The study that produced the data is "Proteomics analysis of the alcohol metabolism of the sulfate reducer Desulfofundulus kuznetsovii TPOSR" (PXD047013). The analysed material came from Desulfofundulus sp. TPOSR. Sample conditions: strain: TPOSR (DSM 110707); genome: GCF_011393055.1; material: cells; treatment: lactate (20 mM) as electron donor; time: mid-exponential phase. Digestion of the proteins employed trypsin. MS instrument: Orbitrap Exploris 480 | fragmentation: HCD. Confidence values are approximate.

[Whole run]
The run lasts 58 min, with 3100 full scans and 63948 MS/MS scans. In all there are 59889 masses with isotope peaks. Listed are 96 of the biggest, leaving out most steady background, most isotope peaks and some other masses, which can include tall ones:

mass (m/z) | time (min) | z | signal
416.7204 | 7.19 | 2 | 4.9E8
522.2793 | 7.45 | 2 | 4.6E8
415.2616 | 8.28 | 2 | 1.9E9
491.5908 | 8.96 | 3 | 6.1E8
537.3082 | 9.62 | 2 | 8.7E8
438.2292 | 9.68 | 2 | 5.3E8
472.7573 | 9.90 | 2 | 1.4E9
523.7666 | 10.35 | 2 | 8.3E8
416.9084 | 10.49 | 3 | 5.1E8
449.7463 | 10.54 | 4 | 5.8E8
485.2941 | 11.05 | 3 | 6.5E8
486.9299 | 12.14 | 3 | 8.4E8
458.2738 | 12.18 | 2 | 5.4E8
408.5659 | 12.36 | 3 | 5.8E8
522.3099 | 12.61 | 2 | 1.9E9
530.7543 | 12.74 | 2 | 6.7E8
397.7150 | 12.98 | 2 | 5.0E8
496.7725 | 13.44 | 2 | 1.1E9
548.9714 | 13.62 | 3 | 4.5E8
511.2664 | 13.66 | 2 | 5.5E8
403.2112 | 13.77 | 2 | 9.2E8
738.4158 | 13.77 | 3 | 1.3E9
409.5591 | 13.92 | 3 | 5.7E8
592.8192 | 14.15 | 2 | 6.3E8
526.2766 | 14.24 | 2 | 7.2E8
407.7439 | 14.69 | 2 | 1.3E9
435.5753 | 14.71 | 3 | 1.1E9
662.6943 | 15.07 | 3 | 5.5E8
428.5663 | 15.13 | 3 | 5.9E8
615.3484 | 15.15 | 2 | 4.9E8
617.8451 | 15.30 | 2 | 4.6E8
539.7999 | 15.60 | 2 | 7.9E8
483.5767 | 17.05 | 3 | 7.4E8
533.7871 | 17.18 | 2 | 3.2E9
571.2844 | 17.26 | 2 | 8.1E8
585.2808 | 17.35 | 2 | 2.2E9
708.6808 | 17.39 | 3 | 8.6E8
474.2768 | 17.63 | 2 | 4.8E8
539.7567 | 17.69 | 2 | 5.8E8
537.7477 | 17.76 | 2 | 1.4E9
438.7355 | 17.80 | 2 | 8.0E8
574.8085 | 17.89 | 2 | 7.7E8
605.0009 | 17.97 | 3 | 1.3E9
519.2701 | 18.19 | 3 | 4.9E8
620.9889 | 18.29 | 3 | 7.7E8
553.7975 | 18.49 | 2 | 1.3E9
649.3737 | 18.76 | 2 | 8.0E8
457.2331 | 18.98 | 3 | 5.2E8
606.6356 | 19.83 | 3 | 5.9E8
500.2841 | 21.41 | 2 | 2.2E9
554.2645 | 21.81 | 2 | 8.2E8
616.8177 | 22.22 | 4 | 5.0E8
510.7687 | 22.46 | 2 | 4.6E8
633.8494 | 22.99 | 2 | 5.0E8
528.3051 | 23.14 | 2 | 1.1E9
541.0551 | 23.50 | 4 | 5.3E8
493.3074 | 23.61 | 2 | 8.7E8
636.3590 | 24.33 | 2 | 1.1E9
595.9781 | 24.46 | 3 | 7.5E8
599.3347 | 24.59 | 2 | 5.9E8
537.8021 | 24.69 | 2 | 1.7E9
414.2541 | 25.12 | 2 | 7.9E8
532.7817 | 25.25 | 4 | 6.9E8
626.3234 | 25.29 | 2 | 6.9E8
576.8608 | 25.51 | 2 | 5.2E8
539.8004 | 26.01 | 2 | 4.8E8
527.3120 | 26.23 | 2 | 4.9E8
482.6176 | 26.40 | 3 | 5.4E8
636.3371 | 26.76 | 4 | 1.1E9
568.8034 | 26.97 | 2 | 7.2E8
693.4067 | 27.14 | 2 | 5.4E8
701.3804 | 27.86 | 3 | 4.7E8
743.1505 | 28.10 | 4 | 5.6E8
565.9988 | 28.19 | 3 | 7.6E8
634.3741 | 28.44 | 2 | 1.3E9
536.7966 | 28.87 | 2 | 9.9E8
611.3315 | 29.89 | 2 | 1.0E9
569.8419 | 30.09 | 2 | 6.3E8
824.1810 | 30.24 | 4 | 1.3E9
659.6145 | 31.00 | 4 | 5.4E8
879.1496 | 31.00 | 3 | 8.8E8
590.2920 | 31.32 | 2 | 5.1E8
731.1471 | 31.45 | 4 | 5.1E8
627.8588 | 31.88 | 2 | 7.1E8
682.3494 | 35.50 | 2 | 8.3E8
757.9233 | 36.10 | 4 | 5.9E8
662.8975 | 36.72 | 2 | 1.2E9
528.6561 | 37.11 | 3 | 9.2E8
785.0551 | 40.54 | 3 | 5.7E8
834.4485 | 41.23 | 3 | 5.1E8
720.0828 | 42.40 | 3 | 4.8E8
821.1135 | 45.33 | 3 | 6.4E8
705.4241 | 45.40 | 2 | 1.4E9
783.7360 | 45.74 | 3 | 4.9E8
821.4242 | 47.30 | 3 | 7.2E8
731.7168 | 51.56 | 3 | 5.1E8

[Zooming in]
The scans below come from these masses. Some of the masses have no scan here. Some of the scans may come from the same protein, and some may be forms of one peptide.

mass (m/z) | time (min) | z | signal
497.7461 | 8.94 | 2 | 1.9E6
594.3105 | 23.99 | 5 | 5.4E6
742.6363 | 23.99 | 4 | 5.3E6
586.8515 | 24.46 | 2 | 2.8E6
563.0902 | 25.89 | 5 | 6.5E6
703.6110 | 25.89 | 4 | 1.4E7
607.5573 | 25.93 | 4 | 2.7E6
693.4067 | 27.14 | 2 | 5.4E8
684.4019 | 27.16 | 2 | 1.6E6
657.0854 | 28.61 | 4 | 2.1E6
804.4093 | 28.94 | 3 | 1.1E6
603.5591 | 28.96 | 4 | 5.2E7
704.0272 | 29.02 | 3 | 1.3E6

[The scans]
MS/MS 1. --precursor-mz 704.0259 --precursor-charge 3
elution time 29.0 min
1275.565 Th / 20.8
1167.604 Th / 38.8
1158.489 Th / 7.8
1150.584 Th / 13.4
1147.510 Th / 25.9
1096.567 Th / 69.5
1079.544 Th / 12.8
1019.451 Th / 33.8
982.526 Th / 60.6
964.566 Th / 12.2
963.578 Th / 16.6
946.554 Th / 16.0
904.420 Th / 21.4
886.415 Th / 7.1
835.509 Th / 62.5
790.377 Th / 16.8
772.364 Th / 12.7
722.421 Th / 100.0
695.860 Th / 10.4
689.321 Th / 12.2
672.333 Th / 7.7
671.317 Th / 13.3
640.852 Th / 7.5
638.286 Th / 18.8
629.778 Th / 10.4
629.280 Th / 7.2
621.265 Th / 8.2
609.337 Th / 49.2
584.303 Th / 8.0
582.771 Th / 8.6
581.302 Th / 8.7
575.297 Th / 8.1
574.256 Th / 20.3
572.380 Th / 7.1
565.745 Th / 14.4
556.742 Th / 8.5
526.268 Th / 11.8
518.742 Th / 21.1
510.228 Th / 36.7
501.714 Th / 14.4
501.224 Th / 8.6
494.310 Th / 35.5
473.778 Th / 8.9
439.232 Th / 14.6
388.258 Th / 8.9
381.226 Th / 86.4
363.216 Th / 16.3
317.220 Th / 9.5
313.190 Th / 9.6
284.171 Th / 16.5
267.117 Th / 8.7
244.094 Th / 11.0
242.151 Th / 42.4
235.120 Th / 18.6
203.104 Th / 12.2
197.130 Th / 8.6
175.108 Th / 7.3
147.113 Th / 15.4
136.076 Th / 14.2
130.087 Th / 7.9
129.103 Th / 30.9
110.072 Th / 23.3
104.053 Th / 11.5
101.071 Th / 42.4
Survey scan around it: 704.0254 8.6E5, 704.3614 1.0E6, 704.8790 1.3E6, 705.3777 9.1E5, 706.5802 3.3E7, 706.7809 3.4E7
Peptide candidates:
1) TTVHSYTNDQQILDLPHK 99%
Source protein: Glyceraldehyde-3-phosphate dehydrogenase (SAMN02745219_00963, A0A1M6DLS5, Desulfofundulus thermosubterraneus)
Peak identities:
147.113,y(1)
284.171,y(2)
381.226,y(3)
494.310,y(4)
609.337,y(5)
722.421,y(6)
835.509,y(7)
203.104,b(2)
439.232,b(4)
526.268,b(5)
689.321,b(6)
790.377,b(7)
904.420,b(8)
1019.451,b(9)
510.228,b(9)(2+)
1147.510,b(10)
574.256,b(10)(2+)
1275.565,b(11)
638.286,b(11)(2+)
129.103,y(1)-H2O
130.087,y(1)-NH3
363.216,y(3)-H2O
473.778,y(8)-NH3(2+)
671.317,b(6)-H2O
772.364,b(7)-H2O
886.415,b(8)-H2O
501.224,b(9)-H2O(2+)
501.714,b(9)-NH3(2+)
565.745,b(10)-NH3(2+)
629.280,b(11)-H2O(2+)
629.778,b(11)-NH3(2+)
175.108,a(2)
235.120,int(PH)
242.151,int(QI)
244.094,int(DQ)
101.071,Q immonium
110.072,H immonium
136.076,Y immonium

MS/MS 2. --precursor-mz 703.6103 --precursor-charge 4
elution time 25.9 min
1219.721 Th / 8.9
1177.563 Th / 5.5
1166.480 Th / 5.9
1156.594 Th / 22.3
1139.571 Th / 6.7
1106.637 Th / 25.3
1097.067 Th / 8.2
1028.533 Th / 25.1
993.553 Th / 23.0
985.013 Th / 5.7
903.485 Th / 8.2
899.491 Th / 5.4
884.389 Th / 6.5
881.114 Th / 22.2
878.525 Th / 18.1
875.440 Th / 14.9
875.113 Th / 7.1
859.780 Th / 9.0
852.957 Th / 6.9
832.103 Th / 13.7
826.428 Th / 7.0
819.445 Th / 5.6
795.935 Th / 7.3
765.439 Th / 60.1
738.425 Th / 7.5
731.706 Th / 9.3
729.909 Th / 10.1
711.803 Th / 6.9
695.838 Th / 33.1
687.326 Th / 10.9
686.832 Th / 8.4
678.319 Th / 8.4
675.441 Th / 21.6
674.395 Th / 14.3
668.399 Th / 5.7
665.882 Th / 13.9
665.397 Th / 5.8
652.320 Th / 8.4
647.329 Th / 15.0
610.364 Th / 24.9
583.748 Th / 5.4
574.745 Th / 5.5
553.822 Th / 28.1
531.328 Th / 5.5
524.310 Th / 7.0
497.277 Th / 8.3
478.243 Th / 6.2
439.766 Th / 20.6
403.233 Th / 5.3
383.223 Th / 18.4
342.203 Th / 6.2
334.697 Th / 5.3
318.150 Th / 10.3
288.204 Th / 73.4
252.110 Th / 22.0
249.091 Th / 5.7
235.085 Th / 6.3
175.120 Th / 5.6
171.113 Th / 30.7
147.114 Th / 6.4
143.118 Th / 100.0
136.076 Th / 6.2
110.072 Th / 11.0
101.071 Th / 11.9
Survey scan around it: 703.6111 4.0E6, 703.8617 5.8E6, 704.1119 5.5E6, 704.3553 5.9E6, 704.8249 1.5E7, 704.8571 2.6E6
Peptide candidates:
1) GLM[Oxidation]TTVHSYTNDQQILDLPHKDLR 99%
Source protein: Glyceraldehyde-3-phosphate dehydrogenase (SAMN02745219_00963, A0A1M6DLS5, Desulfofundulus thermosubterraneus)
Peak identities:
175.120,y(1)
288.204,y(2)
403.233,y(3)
531.328,y(4)
334.697,y(5)(2+)
765.439,y(6)
383.223,y(6)(2+)
878.525,y(7)
439.766,y(7)(2+)
993.553,y(8)
497.277,y(8)(2+)
1106.637,y(9)
553.822,y(9)(2+)
1219.721,y(10)
610.364,y(10)(2+)
674.395,y(11)(2+)
738.425,y(12)(2+)
795.935,y(13)(2+)
852.957,y(14)(2+)
903.485,y(15)(2+)
985.013,y(16)(2+)
1028.533,y(17)(2+)
1097.067,y(18)(2+)
731.706,y(18)(3+)
832.103,y(21)(3+)
881.114,y(22)(3+)
171.113,b(2)
318.150,b(3)
665.882,y(11)-NH3(2+)
729.909,y(12)-NH3(2+)
143.118,a(2)
249.091,int(M[Oxidation]T)
342.203,int(ILD)
478.243,int(PHKD)
101.071,Q immonium
110.072,H immonium
136.076,Y immonium

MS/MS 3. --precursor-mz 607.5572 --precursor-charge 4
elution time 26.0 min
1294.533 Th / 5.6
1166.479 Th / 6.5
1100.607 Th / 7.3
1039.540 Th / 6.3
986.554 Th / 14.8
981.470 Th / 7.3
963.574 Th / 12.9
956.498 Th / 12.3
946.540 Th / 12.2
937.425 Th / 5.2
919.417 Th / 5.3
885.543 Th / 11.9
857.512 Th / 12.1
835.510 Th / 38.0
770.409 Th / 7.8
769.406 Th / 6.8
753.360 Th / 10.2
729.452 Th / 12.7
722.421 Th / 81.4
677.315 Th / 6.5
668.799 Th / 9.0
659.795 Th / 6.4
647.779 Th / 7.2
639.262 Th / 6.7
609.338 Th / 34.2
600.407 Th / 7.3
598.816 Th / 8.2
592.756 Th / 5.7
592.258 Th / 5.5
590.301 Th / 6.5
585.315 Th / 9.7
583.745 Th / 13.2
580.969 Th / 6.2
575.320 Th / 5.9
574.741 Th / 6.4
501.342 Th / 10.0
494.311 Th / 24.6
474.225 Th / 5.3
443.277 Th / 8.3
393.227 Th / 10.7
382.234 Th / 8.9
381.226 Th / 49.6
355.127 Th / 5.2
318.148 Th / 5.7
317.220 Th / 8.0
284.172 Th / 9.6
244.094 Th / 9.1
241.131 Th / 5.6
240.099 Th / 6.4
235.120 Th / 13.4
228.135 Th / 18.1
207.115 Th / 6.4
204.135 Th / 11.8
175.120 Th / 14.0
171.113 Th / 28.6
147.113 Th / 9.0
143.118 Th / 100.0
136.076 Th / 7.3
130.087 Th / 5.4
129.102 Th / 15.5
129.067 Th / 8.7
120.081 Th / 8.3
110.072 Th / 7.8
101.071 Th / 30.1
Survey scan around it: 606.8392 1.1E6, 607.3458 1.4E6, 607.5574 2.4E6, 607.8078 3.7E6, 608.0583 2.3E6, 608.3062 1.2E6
Relative to scan 2, this peptide measures about 384.21 Da lighter. Shared peaks include scan 2's b(2) and b(3). Moved by the same mass: scan 2's y(4) to 147.113 (y(1) here), y(6) to 381.226 (y(3) here), y(7) to 494.311 (y(4) here), y(8) to 609.338 (y(5) here), y(9) to 722.421 (y(6) here).
Peptide candidates:
1) GLM[Oxidation]TTVHSYTNDQQILDLPHK 99%
Source protein: Glyceraldehyde-3-phosphate dehydrogenase (SAMN02745219_00963, A0A1M6DLS5, Desulfofundulus thermosubterraneus)
Peak identities:
147.113,y(1)
284.172,y(2)
381.226,y(3)
494.311,y(4)
609.338,y(5)
722.421,y(6)
835.510,y(7)
963.574,y(8)
171.113,b(2)
318.148,b(3)
668.799,b(12)(2+)
129.102,y(1)-H2O
130.087,y(1)-NH3
946.540,y(8)-NH3
659.795,b(12)-H2O(2+)
143.118,a(2)
235.120,int(PH)
244.094,int(DQ)
101.071,Q immonium
110.072,H immonium
136.076,Y immonium

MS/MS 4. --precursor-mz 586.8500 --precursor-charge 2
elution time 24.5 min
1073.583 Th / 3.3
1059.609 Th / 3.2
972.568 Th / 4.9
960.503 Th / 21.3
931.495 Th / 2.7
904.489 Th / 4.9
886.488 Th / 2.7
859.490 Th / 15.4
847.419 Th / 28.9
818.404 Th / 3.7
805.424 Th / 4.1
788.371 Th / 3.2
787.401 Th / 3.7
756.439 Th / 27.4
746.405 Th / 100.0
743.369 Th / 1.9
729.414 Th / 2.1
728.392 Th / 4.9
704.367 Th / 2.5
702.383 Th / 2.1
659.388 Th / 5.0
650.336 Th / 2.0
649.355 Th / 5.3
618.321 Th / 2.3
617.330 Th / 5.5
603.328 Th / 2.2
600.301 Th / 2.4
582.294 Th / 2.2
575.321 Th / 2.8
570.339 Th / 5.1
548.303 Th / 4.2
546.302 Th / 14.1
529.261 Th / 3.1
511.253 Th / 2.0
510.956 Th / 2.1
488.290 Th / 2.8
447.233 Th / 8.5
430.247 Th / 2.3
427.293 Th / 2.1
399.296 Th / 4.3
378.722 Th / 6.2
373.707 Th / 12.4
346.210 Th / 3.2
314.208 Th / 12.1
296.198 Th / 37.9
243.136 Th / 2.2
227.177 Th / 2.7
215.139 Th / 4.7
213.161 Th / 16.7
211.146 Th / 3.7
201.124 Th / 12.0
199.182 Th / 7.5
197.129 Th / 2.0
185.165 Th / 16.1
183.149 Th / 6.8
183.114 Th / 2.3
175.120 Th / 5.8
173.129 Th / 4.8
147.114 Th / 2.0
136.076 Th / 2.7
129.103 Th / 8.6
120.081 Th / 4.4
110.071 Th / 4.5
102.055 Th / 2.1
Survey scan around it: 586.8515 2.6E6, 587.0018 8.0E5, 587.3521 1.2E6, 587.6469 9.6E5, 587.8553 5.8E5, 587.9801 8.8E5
Peptide candidates:
1) LSIIPTTTGAAK 99%
Source protein: Glyceraldehyde-3-phosphate dehydrogenase (SAMN02745219_00963, A0A1M6DLS5, Desulfofundulus thermosubterraneus)
Peak identities:
147.114,y(1)
346.210,y(4)
548.303,y(6)
649.355,y(7)
746.405,y(8)
373.707,y(8)(2+)
859.490,y(9)
430.247,y(9)(2+)
972.568,y(10)
1059.609,y(11)
201.124,b(2)
314.208,b(3)
427.293,b(4)
129.103,y(1)-H2O
728.392,y(8)-H2O
183.114,b(2)-H2O
296.198,b(3)-H2O
173.129,a(2)
399.296,a(4)
183.149,int(IP-CO)
199.182,int(II-CO)
211.146,int(IP)
227.177,int(II)
529.261,int(PTTTGA)

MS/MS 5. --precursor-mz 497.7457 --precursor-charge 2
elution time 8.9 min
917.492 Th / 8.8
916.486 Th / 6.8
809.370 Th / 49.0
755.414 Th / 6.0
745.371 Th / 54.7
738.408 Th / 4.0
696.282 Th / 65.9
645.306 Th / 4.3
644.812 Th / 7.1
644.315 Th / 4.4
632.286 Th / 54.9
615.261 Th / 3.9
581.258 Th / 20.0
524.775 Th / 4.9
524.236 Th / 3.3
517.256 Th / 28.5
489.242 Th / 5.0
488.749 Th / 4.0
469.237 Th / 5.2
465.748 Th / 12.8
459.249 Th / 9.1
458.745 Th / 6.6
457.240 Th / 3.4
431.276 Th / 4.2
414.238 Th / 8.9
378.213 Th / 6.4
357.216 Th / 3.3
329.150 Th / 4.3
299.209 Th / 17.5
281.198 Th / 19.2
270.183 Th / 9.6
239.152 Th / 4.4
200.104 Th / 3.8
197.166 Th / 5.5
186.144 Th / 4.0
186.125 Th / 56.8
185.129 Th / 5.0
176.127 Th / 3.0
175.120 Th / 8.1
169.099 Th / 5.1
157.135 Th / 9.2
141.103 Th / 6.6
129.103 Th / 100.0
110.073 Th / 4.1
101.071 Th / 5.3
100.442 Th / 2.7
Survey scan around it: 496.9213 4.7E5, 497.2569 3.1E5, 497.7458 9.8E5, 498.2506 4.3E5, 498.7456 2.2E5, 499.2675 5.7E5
Peptide candidates:
1) GKLN[Deamidated]GMAM[Oxidation]R 65%
2) GKLN[Deamidated]GM[Oxidation]AMR 35%
Positional isomers that this scan does not fully resolve.
Source protein: Glyceraldehyde-3-phosphate dehydrogenase (SAMN02745219_00963, A0A1M6DLS5, Desulfofundulus thermosubterraneus)
Peak identities, taking the likeliest candidate:
175.120,y(1)
524.236,y(4)
581.258,y(5)
696.282,y(6)
809.370,y(7)
469.237,y(8)(2+)
186.125,b(2)
299.209,b(3)
414.238,b(4)
517.256,y(5)-CH4SO
632.286,y(6)-CH4SO
745.371,y(7)-CH4SO
169.099,b(2)-NH3
281.198,b(3)-H2O
465.748,p-CH4SO(2+)
357.216,int(KLN[Deamidated])

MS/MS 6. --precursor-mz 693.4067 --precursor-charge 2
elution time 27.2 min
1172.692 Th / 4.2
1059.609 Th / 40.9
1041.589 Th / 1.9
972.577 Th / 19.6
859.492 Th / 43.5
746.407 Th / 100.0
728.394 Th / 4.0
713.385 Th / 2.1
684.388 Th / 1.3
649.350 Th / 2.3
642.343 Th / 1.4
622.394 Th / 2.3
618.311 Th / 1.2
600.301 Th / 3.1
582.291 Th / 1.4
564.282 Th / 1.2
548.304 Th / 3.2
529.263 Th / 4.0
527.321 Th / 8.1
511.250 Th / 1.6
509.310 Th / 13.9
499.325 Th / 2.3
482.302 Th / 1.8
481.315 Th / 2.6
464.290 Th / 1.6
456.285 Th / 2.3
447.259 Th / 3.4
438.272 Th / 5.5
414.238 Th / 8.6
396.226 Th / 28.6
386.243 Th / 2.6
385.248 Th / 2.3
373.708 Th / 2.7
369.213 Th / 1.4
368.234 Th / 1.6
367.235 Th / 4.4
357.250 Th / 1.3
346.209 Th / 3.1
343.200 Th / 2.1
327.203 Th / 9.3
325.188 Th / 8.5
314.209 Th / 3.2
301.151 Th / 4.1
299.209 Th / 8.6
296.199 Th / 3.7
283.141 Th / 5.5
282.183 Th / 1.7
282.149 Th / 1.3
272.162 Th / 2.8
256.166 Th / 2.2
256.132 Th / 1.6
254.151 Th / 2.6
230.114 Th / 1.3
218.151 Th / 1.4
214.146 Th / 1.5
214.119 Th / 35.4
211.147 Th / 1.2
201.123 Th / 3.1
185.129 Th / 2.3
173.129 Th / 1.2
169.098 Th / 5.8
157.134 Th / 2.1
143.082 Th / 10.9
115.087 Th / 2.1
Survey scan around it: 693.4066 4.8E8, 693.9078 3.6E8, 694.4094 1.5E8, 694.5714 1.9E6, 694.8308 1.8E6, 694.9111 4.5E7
Against scan 4, this peptide measures about 213.11 Da heavier. Recurring here: scan 4's y(4), y(6), y(7), y(8), y(8)(2+), y(9), y(10) and y(11). Moved by the same mass: scan 4's b(2) to 414.238 (b(5) here), b(3) to 527.321 (b(6) here).
Peptide candidates:
1) AAALSIIPTTTGAAK 99%
Source protein: Glyceraldehyde-3-phosphate dehydrogenase (SAMN02745219_00963, A0A1M6DLS5, Desulfofundulus thermosubterraneus)
Peak identities:
218.151,y(2)
346.209,y(4)
447.259,y(5)
548.304,y(6)
649.350,y(7)
746.407,y(8)
373.708,y(8)(2+)
859.492,y(9)
972.577,y(10)
1059.609,y(11)
1172.692,y(12)
143.082,b(2)
214.119,b(3)
327.203,b(4)
414.238,b(5)
527.321,b(6)
201.123,y(2)-NH3
272.162,y(3)-NH3
728.394,y(8)-H2O
1041.589,y(11)-H2O
396.226,b(5)-H2O
509.310,b(6)-H2O
622.394,b(7)-H2O
115.087,a(2)
299.209,a(4)
386.243,a(5)
499.325,a(6)
157.134,int(AL-CO)
185.129,int(AL)
211.147,int(IP)
230.114,int(TGA)
256.166,int(AAL)
296.199,int(LSI-H2O)
301.151,int(TGAA)
314.209,int(LSI)
343.200,int(AALS)
385.248,int(ALSI)
529.263,int(PTTTGA)

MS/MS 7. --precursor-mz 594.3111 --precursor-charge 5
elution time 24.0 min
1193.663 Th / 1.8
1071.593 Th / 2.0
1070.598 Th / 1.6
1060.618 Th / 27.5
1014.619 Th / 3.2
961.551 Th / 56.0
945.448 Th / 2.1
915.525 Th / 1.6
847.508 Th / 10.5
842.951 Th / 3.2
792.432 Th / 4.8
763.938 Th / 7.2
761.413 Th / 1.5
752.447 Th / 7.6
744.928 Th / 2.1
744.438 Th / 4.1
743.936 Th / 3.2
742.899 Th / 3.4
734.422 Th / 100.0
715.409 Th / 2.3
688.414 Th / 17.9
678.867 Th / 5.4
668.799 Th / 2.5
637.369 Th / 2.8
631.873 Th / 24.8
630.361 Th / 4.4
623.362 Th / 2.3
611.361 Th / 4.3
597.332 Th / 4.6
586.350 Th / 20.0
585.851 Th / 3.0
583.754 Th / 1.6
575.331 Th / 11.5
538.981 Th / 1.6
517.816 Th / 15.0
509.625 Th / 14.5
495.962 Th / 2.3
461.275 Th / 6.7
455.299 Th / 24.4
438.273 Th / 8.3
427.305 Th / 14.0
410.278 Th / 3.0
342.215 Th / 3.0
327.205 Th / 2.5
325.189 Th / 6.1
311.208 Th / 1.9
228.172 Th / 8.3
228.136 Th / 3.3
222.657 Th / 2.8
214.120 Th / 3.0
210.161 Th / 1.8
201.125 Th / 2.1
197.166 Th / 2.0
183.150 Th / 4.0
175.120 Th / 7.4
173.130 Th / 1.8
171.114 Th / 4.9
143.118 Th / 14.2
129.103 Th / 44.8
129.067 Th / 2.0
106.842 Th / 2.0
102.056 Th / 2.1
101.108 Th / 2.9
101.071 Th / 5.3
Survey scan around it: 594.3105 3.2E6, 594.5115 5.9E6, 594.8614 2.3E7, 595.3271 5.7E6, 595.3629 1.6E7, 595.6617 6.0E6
Against scan 2, this peptide measures about 156.11 Da heavier. Recurring here: scan 2's b(2) and y(1). Moved by the same mass, divided by the ion's charge: that scan's y(6)(2+) to 461.275 (y(7)(2+) here), y(7)(2+) to 517.816 (y(8)(2+) here), y(8)(2+) to 575.331 (y(9)(2+) here), y(9)(2+) to 631.873 (y(10)(2+) here), y(10)(2+) to 688.414 (y(11)(2+) here).
Peptide candidates:
1) GLM[Oxidation]TTVHSYTNDQQILDLPHKDLRR 90%
Source protein: Glyceraldehyde-3-phosphate dehydrogenase (SAMN02745219_00963, A0A1M6DLS5, Desulfofundulus thermosubterraneus)
Peak identities:
175.120,y(1)
222.657,y(3)(2+)
461.275,y(7)(2+)
517.816,y(8)(2+)
575.331,y(9)(2+)
631.873,y(10)(2+)
688.414,y(11)(2+)
752.447,y(12)(2+)
171.114,b(2)
668.799,b(12)(2+)
623.362,y(10)-NH3(2+)
743.936,y(12)-NH3(2+)
143.118,a(2)
101.071,Q immonium
101.108,K immonium
744.438,y(12)-NH3(2+) iso1
Probably mixed in: KVNIPSYLVR, 2+, precursor 594.86. Ions: b(2) 228.172, b(3) 342.215, b(4) 455.299, y(5) 637.369, y(6) 734.422, y(7) 847.508, y(8) 961.551, y(9) 1060.618

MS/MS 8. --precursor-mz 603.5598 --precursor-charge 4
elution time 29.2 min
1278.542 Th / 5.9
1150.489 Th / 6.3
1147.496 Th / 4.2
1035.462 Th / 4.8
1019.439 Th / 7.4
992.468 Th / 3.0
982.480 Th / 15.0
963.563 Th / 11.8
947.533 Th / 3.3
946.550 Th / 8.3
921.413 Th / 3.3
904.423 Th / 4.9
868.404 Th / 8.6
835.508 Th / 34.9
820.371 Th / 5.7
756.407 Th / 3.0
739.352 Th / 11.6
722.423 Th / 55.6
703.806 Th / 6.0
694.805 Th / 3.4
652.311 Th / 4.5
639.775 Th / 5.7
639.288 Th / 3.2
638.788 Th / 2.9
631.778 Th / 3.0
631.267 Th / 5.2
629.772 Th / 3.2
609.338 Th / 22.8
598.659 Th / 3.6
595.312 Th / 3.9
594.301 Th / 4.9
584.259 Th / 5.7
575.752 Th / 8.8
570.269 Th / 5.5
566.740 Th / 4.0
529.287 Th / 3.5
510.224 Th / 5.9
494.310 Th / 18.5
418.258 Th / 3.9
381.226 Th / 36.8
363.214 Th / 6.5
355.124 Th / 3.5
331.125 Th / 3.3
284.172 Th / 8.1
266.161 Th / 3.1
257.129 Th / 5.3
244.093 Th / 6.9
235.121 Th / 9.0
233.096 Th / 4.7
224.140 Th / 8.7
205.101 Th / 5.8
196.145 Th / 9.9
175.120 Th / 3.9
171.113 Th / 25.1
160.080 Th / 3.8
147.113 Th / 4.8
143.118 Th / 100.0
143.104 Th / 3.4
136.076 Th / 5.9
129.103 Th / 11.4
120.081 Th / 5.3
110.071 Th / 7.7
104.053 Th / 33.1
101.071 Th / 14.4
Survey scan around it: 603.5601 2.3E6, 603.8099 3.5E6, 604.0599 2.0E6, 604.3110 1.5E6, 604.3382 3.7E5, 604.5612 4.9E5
Relative to scan 3, the neutral mass is about 15.99 Da lighter. Recurring here: scan 3's y(1), y(2), y(3), y(4), y(5), y(6), y(7) and y(8).
Peptide candidates:
1) GLMTTVHSYTNDQQILDLPHK 90%
Source protein: Glyceraldehyde-3-phosphate dehydrogenase (SAMN02745219_00963, A0A1M6DLS5, Desulfofundulus thermosubterraneus)
Peak identities:
147.113,y(1)
284.172,y(2)
381.226,y(3)
494.310,y(4)
609.338,y(5)
722.423,y(6)
835.508,y(7)
418.258,y(7)(2+)
963.563,y(8)
171.113,b(2)
129.103,y(1)-H2O
266.161,y(2)-H2O
363.214,y(3)-H2O
595.312,y(10)-NH3(2+)
143.118,a(2)
205.101,int(MT-CO)
233.096,int(MT)
235.121,int(PH)
244.093,int(DQ)
331.125,int(TND)
101.071,Q immonium
104.053,M immonium
110.071,H immonium
136.076,Y immonium

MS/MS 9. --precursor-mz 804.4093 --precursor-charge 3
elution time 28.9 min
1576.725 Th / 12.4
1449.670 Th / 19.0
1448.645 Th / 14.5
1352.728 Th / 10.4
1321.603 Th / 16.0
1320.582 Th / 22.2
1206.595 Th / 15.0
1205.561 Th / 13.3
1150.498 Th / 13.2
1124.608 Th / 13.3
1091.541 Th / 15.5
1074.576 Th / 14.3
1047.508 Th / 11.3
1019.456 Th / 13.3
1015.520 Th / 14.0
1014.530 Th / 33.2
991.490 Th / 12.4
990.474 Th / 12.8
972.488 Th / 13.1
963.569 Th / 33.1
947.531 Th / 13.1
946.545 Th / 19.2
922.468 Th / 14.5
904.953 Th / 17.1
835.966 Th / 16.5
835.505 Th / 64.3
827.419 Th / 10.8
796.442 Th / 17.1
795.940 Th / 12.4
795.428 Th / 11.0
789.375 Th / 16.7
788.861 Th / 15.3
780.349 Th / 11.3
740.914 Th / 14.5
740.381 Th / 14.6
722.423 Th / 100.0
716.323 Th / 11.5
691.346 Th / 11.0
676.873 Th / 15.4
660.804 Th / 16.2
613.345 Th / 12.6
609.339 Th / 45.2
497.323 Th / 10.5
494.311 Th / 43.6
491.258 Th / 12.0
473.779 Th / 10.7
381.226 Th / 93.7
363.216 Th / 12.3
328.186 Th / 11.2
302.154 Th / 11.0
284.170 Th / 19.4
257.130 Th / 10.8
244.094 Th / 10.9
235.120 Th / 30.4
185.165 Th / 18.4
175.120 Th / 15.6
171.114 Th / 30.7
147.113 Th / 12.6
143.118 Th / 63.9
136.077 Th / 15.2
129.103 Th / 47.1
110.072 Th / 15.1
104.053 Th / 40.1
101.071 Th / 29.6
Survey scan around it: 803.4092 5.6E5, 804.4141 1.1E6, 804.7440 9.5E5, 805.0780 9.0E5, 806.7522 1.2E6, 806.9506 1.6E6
Same neutral mass as scan 8, in a different charge state and at about the same time. Recurring here: that scan's y(1), y(2), y(3), y(4), y(5), y(6), y(7) and y(8).
Peptide candidates:
1) GLMTTVHSYTNDQQILDLPHK 99%
Source protein: Glyceraldehyde-3-phosphate dehydrogenase (SAMN02745219_00963, A0A1M6DLS5, Desulfofundulus thermosubterraneus)
Peak identities:
147.113,y(1)
284.170,y(2)
381.226,y(3)
494.311,y(4)
609.339,y(5)
722.423,y(6)
835.505,y(7)
963.569,y(8)
904.953,y(15)(2+)
171.114,b(2)
302.154,b(3)
740.381,b(7)
827.419,b(8)
990.474,b(9)
1205.561,b(11)
1320.582,b(12)
660.804,b(12)(2+)
1448.645,b(13)
1576.725,b(14)
788.861,b(14)(2+)
129.103,y(1)-H2O
363.216,y(3)-H2O
946.545,y(8)-NH3
473.779,y(8)-NH3(2+)
716.323,b(13)-NH3(2+)
780.349,b(14)-NH3(2+)
143.118,a(2)
235.120,int(PH)
244.094,int(DQ)
101.071,Q immonium
104.053,M immonium
110.072,H immonium
136.077,Y immonium

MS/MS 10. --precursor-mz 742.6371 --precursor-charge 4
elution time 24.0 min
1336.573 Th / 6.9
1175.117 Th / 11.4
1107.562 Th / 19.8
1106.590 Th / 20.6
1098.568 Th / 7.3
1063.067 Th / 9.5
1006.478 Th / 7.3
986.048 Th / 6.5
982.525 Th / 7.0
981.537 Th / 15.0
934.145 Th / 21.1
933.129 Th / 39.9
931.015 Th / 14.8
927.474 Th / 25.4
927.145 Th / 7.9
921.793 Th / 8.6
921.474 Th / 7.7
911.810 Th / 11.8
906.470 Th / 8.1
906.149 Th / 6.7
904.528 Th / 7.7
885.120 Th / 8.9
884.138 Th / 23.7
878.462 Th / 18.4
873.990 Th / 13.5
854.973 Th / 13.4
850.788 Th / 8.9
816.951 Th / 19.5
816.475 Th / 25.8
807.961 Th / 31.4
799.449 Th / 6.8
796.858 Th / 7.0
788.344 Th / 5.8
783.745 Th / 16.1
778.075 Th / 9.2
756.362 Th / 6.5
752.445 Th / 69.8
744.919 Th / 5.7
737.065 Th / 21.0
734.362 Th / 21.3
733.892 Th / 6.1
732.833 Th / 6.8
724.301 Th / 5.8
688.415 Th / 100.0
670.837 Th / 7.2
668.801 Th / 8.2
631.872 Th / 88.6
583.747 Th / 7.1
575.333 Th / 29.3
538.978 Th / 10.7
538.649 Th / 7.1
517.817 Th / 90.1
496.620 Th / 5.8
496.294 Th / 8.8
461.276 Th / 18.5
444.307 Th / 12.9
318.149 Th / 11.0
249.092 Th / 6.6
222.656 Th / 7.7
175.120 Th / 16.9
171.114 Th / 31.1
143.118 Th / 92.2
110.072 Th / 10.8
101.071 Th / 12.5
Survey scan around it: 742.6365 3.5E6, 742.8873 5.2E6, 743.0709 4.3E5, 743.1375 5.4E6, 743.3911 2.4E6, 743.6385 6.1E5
The same neutral mass as scan 7, at another charge and at about the same time. The peaks in common include that scan's y(1), y(3)(2+), y(7)(2+), y(8)(2+), y(9)(2+), y(10)(2+), y(11)(2+) and y(12)(2+).
Peptide candidates:
1) GLM[Oxidation]TTVHSYTNDQQILDLPHKDLRR 99%
Source protein: Glyceraldehyde-3-phosphate dehydrogenase (SAMN02745219_00963, A0A1M6DLS5, Desulfofundulus thermosubterraneus)
Peak identities:
175.120,y(1)
444.307,y(3)
222.656,y(3)(2+)
461.276,y(7)(2+)
517.817,y(8)(2+)
575.333,y(9)(2+)
631.872,y(10)(2+)
688.415,y(11)(2+)
752.445,y(12)(2+)
816.475,y(13)(2+)
873.990,y(14)(2+)
931.015,y(15)(2+)
981.537,y(16)(2+)
1063.067,y(17)(2+)
1106.590,y(18)(2+)
1175.117,y(19)(2+)
783.745,y(19)(3+)
884.138,y(22)(3+)
171.114,b(2)
318.149,b(3)
1006.478,b(9)
1336.573,b(12)
668.801,b(12)(2+)
732.833,b(13)(2+)
796.858,b(14)(2+)
904.528,y(7)-NH3
807.961,y(13)-NH3(2+)
788.344,b(14)-NH3(2+)
143.118,a(2)
249.092,int(M[Oxidation]T)
101.071,Q immonium
110.072,H immonium

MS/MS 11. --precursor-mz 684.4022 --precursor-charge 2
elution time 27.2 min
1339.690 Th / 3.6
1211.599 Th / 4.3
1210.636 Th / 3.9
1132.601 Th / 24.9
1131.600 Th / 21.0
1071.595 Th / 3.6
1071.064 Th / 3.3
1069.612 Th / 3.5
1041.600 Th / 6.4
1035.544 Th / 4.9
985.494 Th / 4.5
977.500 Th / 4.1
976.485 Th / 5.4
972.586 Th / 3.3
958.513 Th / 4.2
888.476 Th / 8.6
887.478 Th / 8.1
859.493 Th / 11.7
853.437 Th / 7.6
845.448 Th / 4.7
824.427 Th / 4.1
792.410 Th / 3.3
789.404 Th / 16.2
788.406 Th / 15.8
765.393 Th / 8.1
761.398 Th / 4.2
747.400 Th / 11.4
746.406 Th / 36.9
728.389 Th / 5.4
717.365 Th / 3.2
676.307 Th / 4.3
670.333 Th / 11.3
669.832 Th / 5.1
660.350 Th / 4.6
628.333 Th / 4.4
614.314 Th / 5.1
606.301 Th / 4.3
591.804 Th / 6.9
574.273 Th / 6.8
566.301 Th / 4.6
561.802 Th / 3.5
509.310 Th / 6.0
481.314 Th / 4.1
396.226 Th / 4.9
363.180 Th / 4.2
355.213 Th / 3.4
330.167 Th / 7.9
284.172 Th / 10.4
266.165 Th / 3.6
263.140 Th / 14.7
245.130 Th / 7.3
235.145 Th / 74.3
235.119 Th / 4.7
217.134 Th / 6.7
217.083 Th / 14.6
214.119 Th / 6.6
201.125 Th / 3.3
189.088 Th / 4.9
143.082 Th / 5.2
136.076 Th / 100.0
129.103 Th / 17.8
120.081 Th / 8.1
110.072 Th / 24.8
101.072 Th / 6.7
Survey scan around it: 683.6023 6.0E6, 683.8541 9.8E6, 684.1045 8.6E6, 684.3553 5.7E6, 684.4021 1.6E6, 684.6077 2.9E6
Peptide candidates:
1) AAALS[Dehydrated]IIPTTTGAAK 40%
Source protein: Glyceraldehyde-3-phosphate dehydrogenase (SAMN02745219_00963, A0A1M6DLS5, Desulfofundulus thermosubterraneus), if the peptide is right
Peak identities:
746.406,y(8)
859.493,y(9)
972.586,y(10)
1041.600,y(11)
143.082,b(2)
214.119,b(3)
396.226,b(5)
509.310,b(6)
129.103,y(1)-H2O
201.125,y(2)-NH3
728.389,y(8)-H2O
481.314,a(6)

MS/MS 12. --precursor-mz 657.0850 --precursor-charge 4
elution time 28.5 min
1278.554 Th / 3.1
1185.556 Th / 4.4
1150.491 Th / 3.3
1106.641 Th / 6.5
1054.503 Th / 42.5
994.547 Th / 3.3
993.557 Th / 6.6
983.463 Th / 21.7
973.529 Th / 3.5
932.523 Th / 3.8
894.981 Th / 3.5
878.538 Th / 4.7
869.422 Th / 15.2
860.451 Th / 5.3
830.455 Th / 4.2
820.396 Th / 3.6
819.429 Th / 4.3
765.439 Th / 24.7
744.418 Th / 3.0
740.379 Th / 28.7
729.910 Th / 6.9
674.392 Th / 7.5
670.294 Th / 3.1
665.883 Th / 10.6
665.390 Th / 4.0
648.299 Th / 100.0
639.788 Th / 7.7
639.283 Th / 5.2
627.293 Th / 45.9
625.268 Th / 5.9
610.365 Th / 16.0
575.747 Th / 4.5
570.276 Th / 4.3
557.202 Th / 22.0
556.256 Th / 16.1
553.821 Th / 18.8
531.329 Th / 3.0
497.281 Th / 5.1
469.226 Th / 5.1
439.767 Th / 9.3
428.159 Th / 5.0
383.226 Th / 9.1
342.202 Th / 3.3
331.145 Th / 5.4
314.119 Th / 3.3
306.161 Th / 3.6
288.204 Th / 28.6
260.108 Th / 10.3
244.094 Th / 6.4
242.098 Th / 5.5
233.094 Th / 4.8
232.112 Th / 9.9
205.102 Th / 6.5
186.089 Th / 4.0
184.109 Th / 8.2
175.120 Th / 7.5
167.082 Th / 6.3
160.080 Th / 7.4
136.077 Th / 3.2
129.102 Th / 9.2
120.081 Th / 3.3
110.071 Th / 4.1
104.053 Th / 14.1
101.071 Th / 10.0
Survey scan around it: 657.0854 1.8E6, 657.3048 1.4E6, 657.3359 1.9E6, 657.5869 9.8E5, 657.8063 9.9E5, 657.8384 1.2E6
Compared with scan 2, the neutral mass is about 186.10 Da lighter. Recurring here: that scan's y(7), y(7)(2+), y(8), y(8)(2+), y(9), y(9)(2+), y(10)(2+) and y(11)(2+).
Peptide candidates:
1) MTTVHSYTNDQQILDLPHKDLR 99%
Source protein: Glyceraldehyde-3-phosphate dehydrogenase (SAMN02745219_00963, A0A1M6DLS5, Desulfofundulus thermosubterraneus)
Peak identities:
175.120,y(1)
288.204,y(2)
531.329,y(4)
765.439,y(6)
383.226,y(6)(2+)
878.538,y(7)
439.767,y(7)(2+)
993.557,y(8)
497.281,y(8)(2+)
1106.641,y(9)
553.821,y(9)(2+)
610.365,y(10)(2+)
674.392,y(11)(2+)
233.094,b(2)
570.276,b(5)
1150.491,b(10)
575.747,b(10)(2+)
1278.554,b(11)
639.788,b(11)(2+)
665.390,y(11)-H2O(2+)
665.883,y(11)-NH3(2+)
729.910,y(12)-NH3(2+)
894.981,y(15)-NH3(2+)
205.102,a(2)
342.202,int(ILD)
101.071,Q immonium
104.053,M immonium
110.071,H immonium
136.077,Y immonium

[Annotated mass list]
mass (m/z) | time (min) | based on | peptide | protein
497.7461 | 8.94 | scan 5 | GKLN[Deamidated]GMAM[Oxidation]R (site uncertain) | Glyceraldehyde-3-phosphate dehydrogenase (A0A1M6DLS5)
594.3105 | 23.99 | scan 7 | GLM[Oxidation]TTVHSYTNDQQILDLPHKDLRR | Glyceraldehyde-3-phosphate dehydrogenase (A0A1M6DLS5)
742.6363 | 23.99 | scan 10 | GLM[Oxidation]TTVHSYTNDQQILDLPHKDLRR | Glyceraldehyde-3-phosphate dehydrogenase (A0A1M6DLS5)
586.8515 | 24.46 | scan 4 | LSIIPTTTGAAK | Glyceraldehyde-3-phosphate dehydrogenase (A0A1M6DLS5)
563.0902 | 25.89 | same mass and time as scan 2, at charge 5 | GLM[Oxidation]TTVHSYTNDQQILDLPHKDLR | Glyceraldehyde-3-phosphate dehydrogenase (A0A1M6DLS5)
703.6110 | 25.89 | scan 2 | GLM[Oxidation]TTVHSYTNDQQILDLPHKDLR | Glyceraldehyde-3-phosphate dehydrogenase (A0A1M6DLS5)
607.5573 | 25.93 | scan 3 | GLM[Oxidation]TTVHSYTNDQQILDLPHK | Glyceraldehyde-3-phosphate dehydrogenase (A0A1M6DLS5)
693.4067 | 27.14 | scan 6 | AAALSIIPTTTGAAK | Glyceraldehyde-3-phosphate dehydrogenase (A0A1M6DLS5)
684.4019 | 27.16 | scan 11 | AAALS[Dehydrated]IIPTTTGAAK (only a guess) | Glyceraldehyde-3-phosphate dehydrogenase (A0A1M6DLS5), if the peptide is right
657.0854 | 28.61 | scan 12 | MTTVHSYTNDQQILDLPHKDLR | Glyceraldehyde-3-phosphate dehydrogenase (A0A1M6DLS5)
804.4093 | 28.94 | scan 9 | GLMTTVHSYTNDQQILDLPHK | Glyceraldehyde-3-phosphate dehydrogenase (A0A1M6DLS5)
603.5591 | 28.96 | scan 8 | GLMTTVHSYTNDQQILDLPHK | Glyceraldehyde-3-phosphate dehydrogenase (A0A1M6DLS5)
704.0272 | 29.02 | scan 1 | TTVHSYTNDQQILDLPHK | Glyceraldehyde-3-phosphate dehydrogenase (A0A1M6DLS5)

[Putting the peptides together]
- Scans 1, 2, 3, 4, 5, 6, 7, 8, 9, 10 and 12: 8 peptides of Glyceraldehyde-3-phosphate dehydrogenase (SAMN02745219_00963, A0A1M6DLS5, Desulfofundulus thermosubterraneus). These scans cover residues 173-197, 200-214 and 225-233 of its 335 residues. Scan 11 may belong here too.